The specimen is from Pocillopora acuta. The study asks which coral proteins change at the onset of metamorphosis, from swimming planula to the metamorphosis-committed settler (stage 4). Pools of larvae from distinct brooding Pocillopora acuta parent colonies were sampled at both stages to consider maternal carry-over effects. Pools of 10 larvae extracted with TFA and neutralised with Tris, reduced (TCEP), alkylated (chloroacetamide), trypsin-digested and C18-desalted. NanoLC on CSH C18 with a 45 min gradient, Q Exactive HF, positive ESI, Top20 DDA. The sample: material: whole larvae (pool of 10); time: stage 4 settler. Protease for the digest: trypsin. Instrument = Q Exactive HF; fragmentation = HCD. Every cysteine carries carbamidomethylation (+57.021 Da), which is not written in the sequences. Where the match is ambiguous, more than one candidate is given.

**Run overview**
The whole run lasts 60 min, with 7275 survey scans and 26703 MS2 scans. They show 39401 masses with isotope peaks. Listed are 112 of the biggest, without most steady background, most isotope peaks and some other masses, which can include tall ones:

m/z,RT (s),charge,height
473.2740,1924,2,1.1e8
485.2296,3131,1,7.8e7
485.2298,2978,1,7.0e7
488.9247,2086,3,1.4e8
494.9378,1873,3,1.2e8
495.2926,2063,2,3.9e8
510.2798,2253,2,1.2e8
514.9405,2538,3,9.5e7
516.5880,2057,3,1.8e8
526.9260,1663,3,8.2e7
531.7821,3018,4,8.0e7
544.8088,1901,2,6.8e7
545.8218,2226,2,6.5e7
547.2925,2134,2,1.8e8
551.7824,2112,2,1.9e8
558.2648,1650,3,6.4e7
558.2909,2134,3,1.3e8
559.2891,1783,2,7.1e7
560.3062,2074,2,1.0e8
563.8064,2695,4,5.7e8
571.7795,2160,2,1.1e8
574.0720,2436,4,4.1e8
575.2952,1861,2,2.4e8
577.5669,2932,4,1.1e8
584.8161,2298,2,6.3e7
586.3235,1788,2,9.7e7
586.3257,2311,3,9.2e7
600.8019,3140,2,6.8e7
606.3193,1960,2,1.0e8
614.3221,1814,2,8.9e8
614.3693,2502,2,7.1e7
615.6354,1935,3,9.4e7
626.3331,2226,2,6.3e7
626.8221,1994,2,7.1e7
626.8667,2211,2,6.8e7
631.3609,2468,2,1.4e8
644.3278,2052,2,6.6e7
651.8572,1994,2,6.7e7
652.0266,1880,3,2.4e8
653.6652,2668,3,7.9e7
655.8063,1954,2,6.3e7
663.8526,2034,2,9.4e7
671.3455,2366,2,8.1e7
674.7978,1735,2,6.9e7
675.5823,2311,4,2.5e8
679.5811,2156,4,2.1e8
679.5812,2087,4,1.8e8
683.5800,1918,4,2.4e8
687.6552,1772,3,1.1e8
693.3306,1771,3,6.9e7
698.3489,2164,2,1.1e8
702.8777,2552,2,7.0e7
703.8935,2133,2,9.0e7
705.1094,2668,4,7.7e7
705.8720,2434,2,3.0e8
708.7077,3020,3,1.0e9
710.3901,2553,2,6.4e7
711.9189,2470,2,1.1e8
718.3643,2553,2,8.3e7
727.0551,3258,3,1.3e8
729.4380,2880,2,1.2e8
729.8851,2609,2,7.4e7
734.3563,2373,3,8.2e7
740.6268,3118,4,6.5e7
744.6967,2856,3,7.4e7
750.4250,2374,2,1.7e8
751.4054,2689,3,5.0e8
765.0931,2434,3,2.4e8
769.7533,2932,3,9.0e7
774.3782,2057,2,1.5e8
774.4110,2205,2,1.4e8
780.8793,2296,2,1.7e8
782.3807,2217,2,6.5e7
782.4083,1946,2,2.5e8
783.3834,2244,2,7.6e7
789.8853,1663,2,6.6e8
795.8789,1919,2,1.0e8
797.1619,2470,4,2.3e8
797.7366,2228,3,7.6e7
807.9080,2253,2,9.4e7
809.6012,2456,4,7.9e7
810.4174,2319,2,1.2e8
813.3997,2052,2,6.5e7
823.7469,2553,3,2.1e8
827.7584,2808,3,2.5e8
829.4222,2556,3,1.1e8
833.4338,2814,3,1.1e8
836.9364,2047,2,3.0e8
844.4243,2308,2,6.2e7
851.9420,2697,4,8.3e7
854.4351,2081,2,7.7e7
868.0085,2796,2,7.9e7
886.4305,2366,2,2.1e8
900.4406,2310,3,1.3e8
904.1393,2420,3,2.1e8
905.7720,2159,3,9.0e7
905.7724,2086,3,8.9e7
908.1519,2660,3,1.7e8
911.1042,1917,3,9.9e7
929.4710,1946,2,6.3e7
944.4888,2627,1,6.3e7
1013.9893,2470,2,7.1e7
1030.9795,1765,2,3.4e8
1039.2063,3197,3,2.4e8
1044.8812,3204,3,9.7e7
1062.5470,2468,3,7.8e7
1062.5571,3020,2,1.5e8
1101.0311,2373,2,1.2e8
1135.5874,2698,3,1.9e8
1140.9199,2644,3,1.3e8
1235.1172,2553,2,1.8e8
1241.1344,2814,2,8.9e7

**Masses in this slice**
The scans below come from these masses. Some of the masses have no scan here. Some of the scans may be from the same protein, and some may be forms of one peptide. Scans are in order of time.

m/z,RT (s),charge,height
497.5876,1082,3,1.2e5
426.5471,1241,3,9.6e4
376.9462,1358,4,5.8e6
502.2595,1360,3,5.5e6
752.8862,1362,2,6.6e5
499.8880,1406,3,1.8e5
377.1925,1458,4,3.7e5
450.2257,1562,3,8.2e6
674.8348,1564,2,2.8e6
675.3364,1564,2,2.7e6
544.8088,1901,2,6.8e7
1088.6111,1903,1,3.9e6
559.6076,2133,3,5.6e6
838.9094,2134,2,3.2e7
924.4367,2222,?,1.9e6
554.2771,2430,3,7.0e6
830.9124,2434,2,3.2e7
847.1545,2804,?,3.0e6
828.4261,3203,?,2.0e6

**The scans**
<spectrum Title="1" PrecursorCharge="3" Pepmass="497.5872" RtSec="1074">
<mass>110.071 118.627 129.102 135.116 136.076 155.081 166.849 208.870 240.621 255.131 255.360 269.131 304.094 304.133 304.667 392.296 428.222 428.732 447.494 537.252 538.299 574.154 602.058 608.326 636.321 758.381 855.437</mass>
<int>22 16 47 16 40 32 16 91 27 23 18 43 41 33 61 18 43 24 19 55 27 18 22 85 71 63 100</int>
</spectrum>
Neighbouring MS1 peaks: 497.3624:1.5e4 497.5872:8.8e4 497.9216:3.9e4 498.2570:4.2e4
Matches:
- GREHGVPGYTVYR (prob. 0.90)
Protein: Peroxidase (PMEA_00003783, A0AAU9WDK4, Pocillopora meandrina)
Ion assignments: 110.071 is imm(H) | 136.076 is imm(Y) | 155.081 is PG internal | 240.621 is b4^2 | 269.131 is b5^2 | 428.222 is y7^2 | 537.252 is b5 | 538.299 is y4 | 608.326 is a6 | 636.321 is b6 | 758.381 is y6 | 855.437 is y7

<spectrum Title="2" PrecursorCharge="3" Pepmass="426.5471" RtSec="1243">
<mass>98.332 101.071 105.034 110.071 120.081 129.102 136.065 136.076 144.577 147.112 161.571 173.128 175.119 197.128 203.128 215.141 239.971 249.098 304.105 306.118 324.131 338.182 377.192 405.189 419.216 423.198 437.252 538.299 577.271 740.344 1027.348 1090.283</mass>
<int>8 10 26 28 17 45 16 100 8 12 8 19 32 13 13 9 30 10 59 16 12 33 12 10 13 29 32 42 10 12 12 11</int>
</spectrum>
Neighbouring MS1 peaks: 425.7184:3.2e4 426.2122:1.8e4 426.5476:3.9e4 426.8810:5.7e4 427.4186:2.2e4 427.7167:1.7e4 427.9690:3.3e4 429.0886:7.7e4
Compared with scan 1, this peptide measures about 213.12 Da lighter. Recurring here: that scan's y4. Shifted by that mass: scan 1's b5 to 324.131 (b3 here), b6 to 423.198 (b4 here).
Matches:
- EHGVPGYTVYR (prob. 0.99)
Protein: Peroxidase (PMEA_00003783, A0AAU9WDK4, Pocillopora meandrina)
Ion assignments: 110.071 is imm(H) | 136.076 is imm(Y) | 175.119 is y1 | 197.128 is VP internal | 249.098 is b2-H2O | 306.118 is b3-H2O | 324.131 is b3 | 338.182 is y2 | 405.189 is b4-H2O | 419.216 is y7-H2O^2 | 423.198 is b4 | 437.252 is y3 | 538.299 is y4 | 577.271 is b6 | 740.344 is b7

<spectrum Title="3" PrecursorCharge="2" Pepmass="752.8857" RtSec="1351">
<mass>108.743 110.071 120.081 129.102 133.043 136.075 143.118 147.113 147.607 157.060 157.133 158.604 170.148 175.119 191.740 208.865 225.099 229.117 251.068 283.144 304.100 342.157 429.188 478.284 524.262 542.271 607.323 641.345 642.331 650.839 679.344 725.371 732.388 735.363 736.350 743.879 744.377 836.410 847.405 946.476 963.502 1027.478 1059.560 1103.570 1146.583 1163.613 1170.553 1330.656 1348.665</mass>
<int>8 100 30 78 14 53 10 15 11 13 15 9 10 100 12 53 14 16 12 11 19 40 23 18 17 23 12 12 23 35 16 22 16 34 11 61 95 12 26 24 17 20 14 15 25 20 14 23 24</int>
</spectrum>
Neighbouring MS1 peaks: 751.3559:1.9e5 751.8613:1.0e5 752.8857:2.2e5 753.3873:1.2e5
Matches:
- FGHSLVQEEFRR (prob. 0.99)
Protein: Peroxidase (PMEA_00003783, A0AAU9WDK4, Pocillopora meandrina)
Ion assignments: 110.071 is imm(H) | 120.081 is imm(F) | 175.119 is y1 | 225.099 is HS internal | 342.157 is b3 | 429.188 is b4 | 478.284 is y3 | 524.262 is b5-H2O | 542.271 is b5 | 607.323 is y4 | 641.345 is b6 | 642.331 is y10-NH3^2 | 650.839 is y10^2 | 679.344 is y11^2 | 743.879 is prec-H2O^2 | 744.377 is prec-NH3^2 | 847.405 is y6-NH3 | 946.476 is y7-NH3 | 963.502 is y7 | 1027.478 is b9 | 1059.560 is y8-NH3 | 1146.583 is y9-NH3 | 1163.613 is y9 | 1330.656 is b11

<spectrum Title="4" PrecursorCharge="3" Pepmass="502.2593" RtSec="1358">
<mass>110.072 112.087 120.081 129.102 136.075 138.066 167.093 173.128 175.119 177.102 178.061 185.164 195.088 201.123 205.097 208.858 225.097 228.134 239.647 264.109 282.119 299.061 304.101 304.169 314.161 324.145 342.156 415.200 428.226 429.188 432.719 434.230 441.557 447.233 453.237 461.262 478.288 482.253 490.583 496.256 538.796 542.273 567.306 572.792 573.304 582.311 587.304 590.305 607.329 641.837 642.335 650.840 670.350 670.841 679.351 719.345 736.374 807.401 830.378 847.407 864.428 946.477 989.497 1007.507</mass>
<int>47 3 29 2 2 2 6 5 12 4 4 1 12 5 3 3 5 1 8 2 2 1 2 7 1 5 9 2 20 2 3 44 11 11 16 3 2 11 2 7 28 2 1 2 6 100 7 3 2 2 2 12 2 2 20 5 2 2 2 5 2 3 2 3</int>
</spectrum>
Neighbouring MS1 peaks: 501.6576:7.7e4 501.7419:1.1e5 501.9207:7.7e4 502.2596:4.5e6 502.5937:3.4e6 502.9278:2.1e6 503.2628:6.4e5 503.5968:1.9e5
Same neutral mass as scan 3, at another charge and at about the same time. Recurring here: that scan's b3, b4, b5, y1, y3, y4, y10^2 and y11^2.
Matches:
- FGHSLVQEEFRR (prob. 0.99)
Protein: Peroxidase (PMEA_00003783, A0AAU9WDK4, Pocillopora meandrina)
Ion assignments: 110.072 is imm(H) | 112.087 is imm(R-NH3) | 120.081 is imm(F) | 167.093 is GH-CO internal | 173.128 is SL-CO internal | 175.119 is y1 | 177.102 is a2 | 195.088 is GH internal | 201.123 is SL internal | 205.097 is b2 | 225.097 is HS internal | 228.134 is VQ internal | 239.647 is y3^2 | 264.109 is GHS-H2O internal | 282.119 is GHS internal | 304.169 is y4^2 | 314.161 is a3 | 324.145 is b3-H2O | 342.156 is b3 | 429.188 is b4 | 432.719 is y6^2 | 434.230 is y10^3 | 453.237 is y11^3 | 461.262 is y3-NH3 | 478.288 is y3 | 482.253 is y7^2 | 496.256 is prec-H2O^3 | 538.796 is y8^2 | 542.273 is b5 | 573.304 is y9-H2O^2 | 582.311 is y9^2 | 590.305 is y4-NH3 | 607.329 is y4 | 641.837 is y10-H2O^2 | 642.335 is y10-H2O^2 13C | 650.840 is y10^2 | 670.350 is y11-H2O^2 | 670.841 is y11-NH3^2 | 679.351 is y11^2 | 719.345 is y5-NH3 | 736.374 is y5 | 847.407 is y6-NH3 | 864.428 is y6 | 946.477 is y7-NH3

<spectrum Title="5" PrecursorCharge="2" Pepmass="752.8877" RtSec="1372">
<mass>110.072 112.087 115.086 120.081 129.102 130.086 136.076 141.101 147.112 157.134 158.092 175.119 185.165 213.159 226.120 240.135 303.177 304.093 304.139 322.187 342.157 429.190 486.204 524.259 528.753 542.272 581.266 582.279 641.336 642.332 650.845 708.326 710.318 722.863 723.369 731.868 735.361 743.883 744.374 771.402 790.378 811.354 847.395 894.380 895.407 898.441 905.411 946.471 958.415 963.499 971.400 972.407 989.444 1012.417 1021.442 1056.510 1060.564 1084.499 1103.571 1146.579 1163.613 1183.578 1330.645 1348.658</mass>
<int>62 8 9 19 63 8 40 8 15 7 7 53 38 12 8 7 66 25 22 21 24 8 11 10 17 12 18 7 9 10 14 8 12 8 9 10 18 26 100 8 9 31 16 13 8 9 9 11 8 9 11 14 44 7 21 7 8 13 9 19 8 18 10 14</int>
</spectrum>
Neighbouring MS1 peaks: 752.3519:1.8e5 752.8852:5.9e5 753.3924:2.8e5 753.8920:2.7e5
The same precursor as scan 3 and at about the same time. Recurring here: that scan's b4, b5, b6, b11, y1, y7, y9 and y10^2.
Matches:
- FGHSLVQEEFRR (prob. 0.98)
Protein: Peroxidase (PMEA_00003783, A0AAU9WDK4, Pocillopora meandrina)
Ion assignments: 110.072 is imm(H) | 112.087 is imm(R-NH3) | 120.081 is imm(F) | 158.092 is y1-NH3 | 175.119 is y1 | 342.157 is b3 | 429.190 is b4 | 524.259 is b5-H2O | 542.272 is b5 | 641.336 is b6 | 642.332 is y10-NH3^2 | 650.845 is y10^2 | 743.883 is prec-H2O^2 | 744.374 is prec-NH3^2 | 847.395 is y6-NH3 | 898.441 is b8 | 946.471 is y7-NH3 | 963.499 is y7 | 1146.579 is y9-NH3 | 1163.613 is y9 | 1330.645 is b11

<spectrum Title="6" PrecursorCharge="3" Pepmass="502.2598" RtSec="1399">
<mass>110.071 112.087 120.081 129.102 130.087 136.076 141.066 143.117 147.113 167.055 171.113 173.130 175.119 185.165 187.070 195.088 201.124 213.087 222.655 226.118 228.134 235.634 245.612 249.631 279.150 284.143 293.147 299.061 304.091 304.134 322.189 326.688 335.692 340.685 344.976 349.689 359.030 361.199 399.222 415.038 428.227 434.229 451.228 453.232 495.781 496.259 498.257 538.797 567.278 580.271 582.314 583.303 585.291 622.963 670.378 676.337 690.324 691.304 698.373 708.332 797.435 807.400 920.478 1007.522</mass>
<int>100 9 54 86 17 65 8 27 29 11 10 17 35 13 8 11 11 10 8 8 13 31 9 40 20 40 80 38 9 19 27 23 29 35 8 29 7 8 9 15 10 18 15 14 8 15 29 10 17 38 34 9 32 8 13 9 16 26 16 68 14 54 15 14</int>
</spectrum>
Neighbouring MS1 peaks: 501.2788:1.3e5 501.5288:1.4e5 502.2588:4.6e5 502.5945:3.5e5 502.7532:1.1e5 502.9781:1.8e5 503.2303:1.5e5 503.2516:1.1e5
Matches:
- RFGHSLVQEEFR (prob. 0.99)
Protein: Peroxidase (PMEA_00003783, A0AAU9WDK4, Pocillopora meandrina)
Ion assignments: 110.071 is imm(H) | 112.087 is imm(R-NH3) | 120.081 is imm(F) | 173.130 is SL-CO internal | 175.119 is y1 | 195.088 is GH internal | 201.124 is SL internal | 226.118 is y3^2 | 228.134 is VQ internal | 249.631 is b4^2 | 284.143 is b5-H2O^2 | 293.147 is b5^2 | 322.189 is y2 | 340.685 is b6-H2O^2 | 349.689 is b6^2 | 361.199 is b3 | 399.222 is b7^2 | 451.228 is y3 | 496.259 is prec-H2O^3 | 498.257 is b4 | 567.278 is b5-H2O | 580.271 is y4 | 585.291 is b5 | 670.378 is a6 | 690.324 is y5-H2O | 691.304 is y5-NH3 | 698.373 is b6 | 708.332 is y5 | 797.435 is b7 | 807.400 is y6 | 920.478 is y7 | 1007.522 is y8

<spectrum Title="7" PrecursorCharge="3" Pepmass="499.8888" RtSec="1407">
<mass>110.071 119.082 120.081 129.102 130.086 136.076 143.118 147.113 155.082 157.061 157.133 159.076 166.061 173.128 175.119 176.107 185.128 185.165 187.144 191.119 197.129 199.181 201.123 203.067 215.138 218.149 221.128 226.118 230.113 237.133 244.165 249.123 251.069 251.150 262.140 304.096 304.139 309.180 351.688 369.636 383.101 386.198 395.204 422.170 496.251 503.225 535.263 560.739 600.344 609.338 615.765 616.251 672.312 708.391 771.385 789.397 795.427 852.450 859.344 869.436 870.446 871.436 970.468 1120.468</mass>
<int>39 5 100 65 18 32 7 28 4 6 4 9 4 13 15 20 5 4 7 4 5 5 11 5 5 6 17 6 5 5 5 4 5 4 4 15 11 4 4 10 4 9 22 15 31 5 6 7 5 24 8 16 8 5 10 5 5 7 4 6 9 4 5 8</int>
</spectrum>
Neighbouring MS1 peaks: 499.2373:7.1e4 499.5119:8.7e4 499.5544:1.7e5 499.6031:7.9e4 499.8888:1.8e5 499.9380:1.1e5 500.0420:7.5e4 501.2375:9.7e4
Matches:
- FTQDGFEHICDK selected as M+1 (prob. 0.99)
Protein: Peroxidase (PMEA_00003783, A0AAU9WDK4, Pocillopora meandrina)
Ion assignments: 110.071 is imm(H) | 120.081 is imm(F) | 129.102 is y1-H2O | 130.086 is y1-NH3 | 147.113 is y1 | 221.128 is a2 | 249.123 is b2 | 262.140 is y2 | 422.170 is y3 | 503.225 is y8^2 | 560.739 is y9^2 | 615.765 is y10-H2O^2 | 616.251 is y10-NH3^2 | 672.312 is y5 | 1120.468 is y9

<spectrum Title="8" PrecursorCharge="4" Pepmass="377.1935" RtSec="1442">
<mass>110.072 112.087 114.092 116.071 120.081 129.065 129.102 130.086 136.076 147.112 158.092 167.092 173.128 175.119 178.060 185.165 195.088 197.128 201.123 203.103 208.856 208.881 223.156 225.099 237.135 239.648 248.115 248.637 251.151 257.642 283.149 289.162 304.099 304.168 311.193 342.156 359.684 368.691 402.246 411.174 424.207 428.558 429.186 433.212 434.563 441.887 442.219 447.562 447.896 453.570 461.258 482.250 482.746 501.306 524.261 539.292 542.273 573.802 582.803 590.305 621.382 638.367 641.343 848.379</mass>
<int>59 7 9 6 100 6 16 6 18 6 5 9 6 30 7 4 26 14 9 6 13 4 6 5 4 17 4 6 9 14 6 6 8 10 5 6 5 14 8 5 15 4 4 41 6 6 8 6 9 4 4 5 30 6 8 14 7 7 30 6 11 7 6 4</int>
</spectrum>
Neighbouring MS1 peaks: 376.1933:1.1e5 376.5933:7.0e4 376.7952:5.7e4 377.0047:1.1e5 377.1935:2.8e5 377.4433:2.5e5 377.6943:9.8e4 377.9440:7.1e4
Relative to scan 5, the neutral mass is about 0.98 Da heavier. The peaks in common include that scan's b3, b4, b5, b6 and y1.
Matches:
- FGHSLVQ(deam)EEFRR (prob. 0.99)
Protein: Peroxidase (PMEA_00003783, A0AAU9WDK4, Pocillopora meandrina)
Ion assignments: 110.072 is imm(H) | 112.087 is imm(R-NH3) | 120.081 is imm(F) | 158.092 is y1-NH3 | 167.092 is GH-CO internal | 173.128 is SL-CO internal | 175.119 is y1 | 195.088 is GH internal | 201.123 is SL internal | 225.099 is HS internal | 239.648 is y3^2 | 304.168 is y4^2 | 342.156 is b3 | 359.684 is y5-H2O^2 | 368.691 is y5^2 | 411.174 is b4-H2O | 424.207 is y6-H2O^2 | 429.186 is b4 | 433.212 is y6^2 | 434.563 is y10^3 | 453.570 is y11^3 | 461.258 is y3-NH3 | 482.746 is y7^2 | 524.261 is b5-H2O | 539.292 is y8^2 | 542.273 is b5 | 573.802 is y9-H2O^2 | 582.803 is y9^2 | 590.305 is y4-NH3 | 641.343 is b6 | 848.379 is y6-NH3

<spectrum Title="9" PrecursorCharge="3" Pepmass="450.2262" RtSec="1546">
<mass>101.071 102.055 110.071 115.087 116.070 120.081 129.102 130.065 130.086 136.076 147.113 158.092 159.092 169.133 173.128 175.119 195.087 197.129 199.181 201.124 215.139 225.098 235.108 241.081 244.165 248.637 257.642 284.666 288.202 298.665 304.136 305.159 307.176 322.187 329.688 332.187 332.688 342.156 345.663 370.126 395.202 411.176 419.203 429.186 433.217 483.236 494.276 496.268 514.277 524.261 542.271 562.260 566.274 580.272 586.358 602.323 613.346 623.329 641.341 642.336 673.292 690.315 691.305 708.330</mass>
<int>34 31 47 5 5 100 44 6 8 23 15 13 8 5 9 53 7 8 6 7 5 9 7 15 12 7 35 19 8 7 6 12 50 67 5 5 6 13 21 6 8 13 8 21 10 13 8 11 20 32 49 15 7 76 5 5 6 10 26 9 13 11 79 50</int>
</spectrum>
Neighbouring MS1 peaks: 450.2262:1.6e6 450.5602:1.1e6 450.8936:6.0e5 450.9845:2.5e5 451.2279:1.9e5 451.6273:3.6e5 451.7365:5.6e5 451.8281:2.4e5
Relative to scan 4, this peptide measures about 156.10 Da lighter. Recurring here: scan 4's b3, b4, b5 and y1. Shifted by that mass: scan 4's y3 to 322.187 (y2 here), y5 to 580.272 (y4 here), y6 to 708.330 (y5 here).
Matches:
- FGHSLVQEEFR (prob. 0.99)
Protein: Peroxidase (PMEA_00003783, A0AAU9WDK4, Pocillopora meandrina)
Ion assignments: 101.071 is imm(Q) | 102.055 is imm(E) | 110.071 is imm(H) | 120.081 is imm(F) | 158.092 is y1-NH3 | 173.128 is SL-CO internal | 175.119 is y1 | 195.087 is GH internal | 201.124 is SL internal | 225.098 is HS internal | 305.159 is y2-NH3 | 322.187 is y2 | 342.156 is b3 | 345.663 is y5-H2O^2 | 395.202 is y6-H2O^2 | 411.176 is b4-H2O | 429.186 is b4 | 433.217 is y3-H2O | 514.277 is a5 | 524.261 is b5-H2O | 542.271 is b5 | 562.260 is y4-H2O | 580.272 is y4 | 613.346 is a6 | 623.329 is b6-H2O | 641.341 is b6 | 690.315 is y5-H2O | 691.305 is y5-NH3 | 708.330 is y5

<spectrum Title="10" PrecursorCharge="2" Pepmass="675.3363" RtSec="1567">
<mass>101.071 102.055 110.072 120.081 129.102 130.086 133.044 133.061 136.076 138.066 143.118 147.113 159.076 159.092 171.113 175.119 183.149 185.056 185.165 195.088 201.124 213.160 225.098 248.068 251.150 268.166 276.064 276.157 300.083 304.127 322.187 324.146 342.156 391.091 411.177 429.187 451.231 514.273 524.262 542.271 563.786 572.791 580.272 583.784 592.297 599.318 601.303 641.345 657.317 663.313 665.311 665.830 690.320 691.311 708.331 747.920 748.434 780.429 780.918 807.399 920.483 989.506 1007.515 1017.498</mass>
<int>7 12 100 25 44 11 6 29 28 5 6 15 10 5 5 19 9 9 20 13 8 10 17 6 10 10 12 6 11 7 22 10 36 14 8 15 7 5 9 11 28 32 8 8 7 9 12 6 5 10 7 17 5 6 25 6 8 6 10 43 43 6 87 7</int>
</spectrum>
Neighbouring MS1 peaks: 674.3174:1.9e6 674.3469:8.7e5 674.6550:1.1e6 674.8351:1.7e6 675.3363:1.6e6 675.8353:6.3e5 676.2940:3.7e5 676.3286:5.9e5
Matches:
- FGHSLVQEEFR selected as M+1 (prob. 0.99)
Protein: Peroxidase (PMEA_00003783, A0AAU9WDK4, Pocillopora meandrina)
Ion assignments: 101.071 is imm(Q) | 102.055 is imm(E) | 110.072 is imm(H) | 120.081 is imm(F) | 175.119 is y1 | 185.165 is LV-CO internal | 195.088 is GH internal | 201.124 is SL internal | 213.160 is LV internal | 225.098 is HS internal | 322.187 is y2 | 324.146 is b3-H2O | 342.156 is b3 | 411.177 is b4-H2O | 429.187 is b4 | 451.231 is y3 | 514.273 is a5 | 524.262 is b5-H2O | 542.271 is b5 | 563.786 is y9-H2O^2 | 572.791 is y9^2 | 580.272 is y4 | 592.297 is y10-H2O^2 | 601.303 is y10^2 | 641.345 is b6 | 665.830 is prec-H2O^2 | 690.320 is y5-H2O | 691.311 is y5-NH3 | 708.331 is y5 | 807.399 is y6 | 920.483 is y7 | 989.506 is y8-H2O | 1007.515 is y8

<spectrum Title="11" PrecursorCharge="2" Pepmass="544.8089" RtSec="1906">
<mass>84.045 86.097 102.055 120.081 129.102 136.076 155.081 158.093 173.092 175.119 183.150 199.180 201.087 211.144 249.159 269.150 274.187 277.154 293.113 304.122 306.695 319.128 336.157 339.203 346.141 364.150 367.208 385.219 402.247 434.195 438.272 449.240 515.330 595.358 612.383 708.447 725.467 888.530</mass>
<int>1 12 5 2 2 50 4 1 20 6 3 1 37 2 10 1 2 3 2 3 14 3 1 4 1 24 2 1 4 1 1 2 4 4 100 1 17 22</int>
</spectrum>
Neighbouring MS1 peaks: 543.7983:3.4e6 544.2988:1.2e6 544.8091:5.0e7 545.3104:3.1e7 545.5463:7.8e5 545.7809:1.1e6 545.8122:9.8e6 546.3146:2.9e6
Matches:
- AEYLPIQVR (prob. 0.99)
Protein: Peroxidase (PMEA_00003783, A0AAU9WDK4, Pocillopora meandrina)
Ion assignments: 84.045 is imm(E-H2O) | 86.097 is imm(L/I) | 102.055 is imm(E) | 136.076 is imm(Y) | 158.093 is y1-NH3 | 173.092 is a2 | 175.119 is y1 | 183.150 is LP-CO internal | 201.087 is b2 | 211.144 is LP internal | 249.159 is YL-CO internal | 274.187 is y2 | 277.154 is YL internal | 293.113 is EY internal | 306.695 is y5^2 | 336.157 is a3 | 339.203 is PIQ internal | 346.141 is b3-H2O | 364.150 is b3 | 385.219 is y3-NH3 | 402.247 is y3 | 438.272 is PIQV internal | 515.330 is y4 | 595.358 is y5-NH3 | 612.383 is y5 | 725.467 is y6 | 888.530 is y7

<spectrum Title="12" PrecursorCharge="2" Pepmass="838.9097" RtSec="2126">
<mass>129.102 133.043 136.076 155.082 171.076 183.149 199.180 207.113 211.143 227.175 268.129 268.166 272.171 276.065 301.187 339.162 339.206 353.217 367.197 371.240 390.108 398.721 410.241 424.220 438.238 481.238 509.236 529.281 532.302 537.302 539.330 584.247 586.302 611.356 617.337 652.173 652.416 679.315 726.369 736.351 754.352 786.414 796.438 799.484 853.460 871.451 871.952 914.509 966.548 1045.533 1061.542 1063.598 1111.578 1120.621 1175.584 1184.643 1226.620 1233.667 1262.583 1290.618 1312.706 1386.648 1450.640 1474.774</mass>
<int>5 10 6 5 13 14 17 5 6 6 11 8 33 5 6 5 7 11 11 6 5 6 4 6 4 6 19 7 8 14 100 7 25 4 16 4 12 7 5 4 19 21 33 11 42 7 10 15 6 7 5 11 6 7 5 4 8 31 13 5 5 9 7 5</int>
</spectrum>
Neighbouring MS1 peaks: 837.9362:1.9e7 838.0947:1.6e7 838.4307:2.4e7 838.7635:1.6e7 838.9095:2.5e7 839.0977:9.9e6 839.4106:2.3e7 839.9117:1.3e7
Matches:
- LICDNM(ox)DFIPAVPR (prob. 0.99)
Protein: Peroxidase (PMEA_00003783, A0AAU9WDK4, Pocillopora meandrina)
Ion assignments: 133.043 is imm(C(cam)) | 199.180 is a2 | 227.175 is b2 | 268.166 is PAV internal | 272.171 is y2 | 371.240 is y3 | 390.108 is CDN internal | 539.330 is y5 | 652.416 is y6 | 799.484 is y7 | 914.509 is y8 | 1061.542 is y9 | 1175.584 is y10 | 1226.620 is y11-CH4SO | 1290.618 is y11 | 1386.648 is y12-CH4SO | 1450.640 is y12

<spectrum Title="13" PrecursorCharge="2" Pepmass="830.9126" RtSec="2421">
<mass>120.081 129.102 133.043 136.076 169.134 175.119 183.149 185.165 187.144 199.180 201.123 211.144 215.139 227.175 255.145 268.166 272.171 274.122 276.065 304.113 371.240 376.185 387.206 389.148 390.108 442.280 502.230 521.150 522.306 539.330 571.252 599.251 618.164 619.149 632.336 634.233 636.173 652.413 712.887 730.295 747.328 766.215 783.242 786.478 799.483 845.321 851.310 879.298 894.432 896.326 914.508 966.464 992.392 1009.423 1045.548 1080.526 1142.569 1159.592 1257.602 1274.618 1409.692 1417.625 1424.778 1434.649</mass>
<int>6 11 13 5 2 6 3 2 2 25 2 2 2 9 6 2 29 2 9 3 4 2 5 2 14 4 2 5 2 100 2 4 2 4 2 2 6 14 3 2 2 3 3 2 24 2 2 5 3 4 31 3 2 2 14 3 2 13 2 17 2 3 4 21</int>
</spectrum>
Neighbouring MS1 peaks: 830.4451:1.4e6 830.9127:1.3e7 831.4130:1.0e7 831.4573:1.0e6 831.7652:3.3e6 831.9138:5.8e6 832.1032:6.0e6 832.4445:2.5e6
Compared with scan 12, this peptide measures about 15.99 Da lighter. Recurring here: scan 12's b2, y2, y3, y5, y6, y7 and y8. Moved by the same mass: that scan's y9 to 1045.548, y10 to 1159.592, y11 to 1274.618, y12 to 1434.649.
Matches:
- LICDNMDFIPAVPR (prob. 0.99)
Protein: Peroxidase (PMEA_00003783, A0AAU9WDK4, Pocillopora meandrina)
Ion assignments: 120.081 is imm(F) | 133.043 is imm(C(cam)) | 175.119 is y1 | 183.149 is IP-CO internal | 199.180 is a2 | 211.144 is IP internal | 227.175 is b2 | 255.145 is y2-NH3 | 268.166 is PAV internal | 272.171 is y2 | 274.122 is IC internal | 276.065 is CD internal | 371.240 is y3 | 376.185 is DFI internal | 387.206 is b3 | 389.148 is ICD internal | 390.108 is CDN internal | 442.280 is y4 | 502.230 is b4 | 521.150 is CDNM internal | 522.306 is y5-NH3 | 539.330 is y5 | 599.251 is b5-NH3 | 652.413 is y6 | 730.295 is b6-NH3 | 799.483 is y7 | 845.321 is b7-NH3 | 914.508 is y8 | 992.392 is b8-NH3 | 1045.548 is y9 | 1142.569 is y10-NH3 | 1159.592 is y10 | 1257.602 is y11-NH3 | 1274.618 is y11 | 1417.625 is y12-NH3 | 1434.649 is y12
Further peaks fit a co-eluting peptide: AKPVTAQQFIDTLSVFDKDNAGK [z=3] - 632.336 is y6 | 894.432 is y8 | 1080.526 is y10 | 1409.692 is y13

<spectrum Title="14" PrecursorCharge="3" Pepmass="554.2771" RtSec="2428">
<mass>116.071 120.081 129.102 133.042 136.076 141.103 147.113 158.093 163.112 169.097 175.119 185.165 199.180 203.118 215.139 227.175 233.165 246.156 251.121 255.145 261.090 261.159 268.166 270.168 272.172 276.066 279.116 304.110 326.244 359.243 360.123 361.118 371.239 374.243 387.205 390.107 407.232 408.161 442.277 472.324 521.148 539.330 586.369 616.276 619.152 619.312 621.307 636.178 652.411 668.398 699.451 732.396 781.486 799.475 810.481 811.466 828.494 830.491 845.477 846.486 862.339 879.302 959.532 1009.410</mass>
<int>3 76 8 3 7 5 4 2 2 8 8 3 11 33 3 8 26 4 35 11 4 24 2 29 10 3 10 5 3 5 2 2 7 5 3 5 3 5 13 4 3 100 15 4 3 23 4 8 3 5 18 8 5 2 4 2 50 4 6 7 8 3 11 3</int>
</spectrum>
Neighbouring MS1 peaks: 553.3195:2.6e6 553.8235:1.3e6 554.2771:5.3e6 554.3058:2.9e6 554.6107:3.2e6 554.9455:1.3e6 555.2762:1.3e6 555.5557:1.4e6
Same neutral mass as scan 13, at another charge and at about the same time. The peaks in common include that scan's b3, y1, y2, y3, y4, y5, y6 and y7.
Matches:
- LICDNMDFIPAVPR (prob. 0.99)
Protein: Peroxidase (PMEA_00003783, A0AAU9WDK4, Pocillopora meandrina)
Ion assignments: 120.081 is imm(F) | 133.042 is imm(C(cam)) | 141.103 is PA-CO internal | 158.093 is y1-NH3 | 169.097 is PA internal | 175.119 is y1 | 199.180 is a2 | 227.175 is b2 | 233.165 is FI-CO internal | 255.145 is y2-NH3 | 261.159 is FI internal | 268.166 is PAV internal | 270.168 is y5^2 | 272.172 is y2 | 276.066 is CD internal | 361.118 is DNM internal | 371.239 is y3 | 387.205 is b3 | 390.107 is CDN internal | 442.277 is y4 | 521.148 is CDNM internal | 539.330 is y5 | 616.276 is b5 | 652.411 is y6 | 799.475 is y7 | 862.339 is b7 | 1009.410 is b8
Further peaks fit a co-eluting peptide: FMELNLLAR [z=2] - 246.156 is y2 | 279.116 is b2 | 359.243 is y3 | 408.161 is b3 | 472.324 is y4 | 586.369 is y5 | 699.451 is y6 | 828.494 is y7 | 959.532 is y8

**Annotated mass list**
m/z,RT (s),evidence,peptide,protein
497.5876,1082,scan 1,GREHGVPGYTVYR,Peroxidase (A0AAU9WDK4)
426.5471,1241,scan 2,EHGVPGYTVYR,Peroxidase (A0AAU9WDK4)
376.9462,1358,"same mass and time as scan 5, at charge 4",FGHSLVQEEFRR,Peroxidase (A0AAU9WDK4)
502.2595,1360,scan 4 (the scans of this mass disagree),FGHSLVQEEFRR,Peroxidase (A0AAU9WDK4)
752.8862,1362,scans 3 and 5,FGHSLVQEEFRR,Peroxidase (A0AAU9WDK4)
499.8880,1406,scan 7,FTQDGFEHICDK selected as M+1,Peroxidase (A0AAU9WDK4)
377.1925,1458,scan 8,FGHSLVQ(deam)EEFRR,Peroxidase (A0AAU9WDK4)
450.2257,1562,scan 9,FGHSLVQEEFR,Peroxidase (A0AAU9WDK4)
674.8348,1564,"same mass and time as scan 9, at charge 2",FGHSLVQEEFR,Peroxidase (A0AAU9WDK4)
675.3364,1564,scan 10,FGHSLVQEEFR selected as M+1,Peroxidase (A0AAU9WDK4)
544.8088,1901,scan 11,AEYLPIQVR,Peroxidase (A0AAU9WDK4)
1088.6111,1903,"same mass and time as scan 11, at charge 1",AEYLPIQVR,Peroxidase (A0AAU9WDK4)
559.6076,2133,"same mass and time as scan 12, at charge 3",LICDNM(ox)DFIPAVPR,Peroxidase (A0AAU9WDK4)
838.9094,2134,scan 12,LICDNM(ox)DFIPAVPR,Peroxidase (A0AAU9WDK4)
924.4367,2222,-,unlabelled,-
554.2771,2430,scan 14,LICDNMDFIPAVPR,Peroxidase (A0AAU9WDK4)
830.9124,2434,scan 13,LICDNMDFIPAVPR,Peroxidase (A0AAU9WDK4)
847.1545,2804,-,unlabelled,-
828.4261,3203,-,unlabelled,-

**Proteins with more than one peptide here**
- Scans 1, 2, 3, 4, 5, 6, 7, 8, 9, 10, 11, 12, 13 and 14: 8 peptides of Peroxidase (PMEA_00003783, A0AAU9WDK4, Pocillopora meandrina). These scans cover residues 510-534, 538-546, 607-619 and 731-744 of its 801 residues.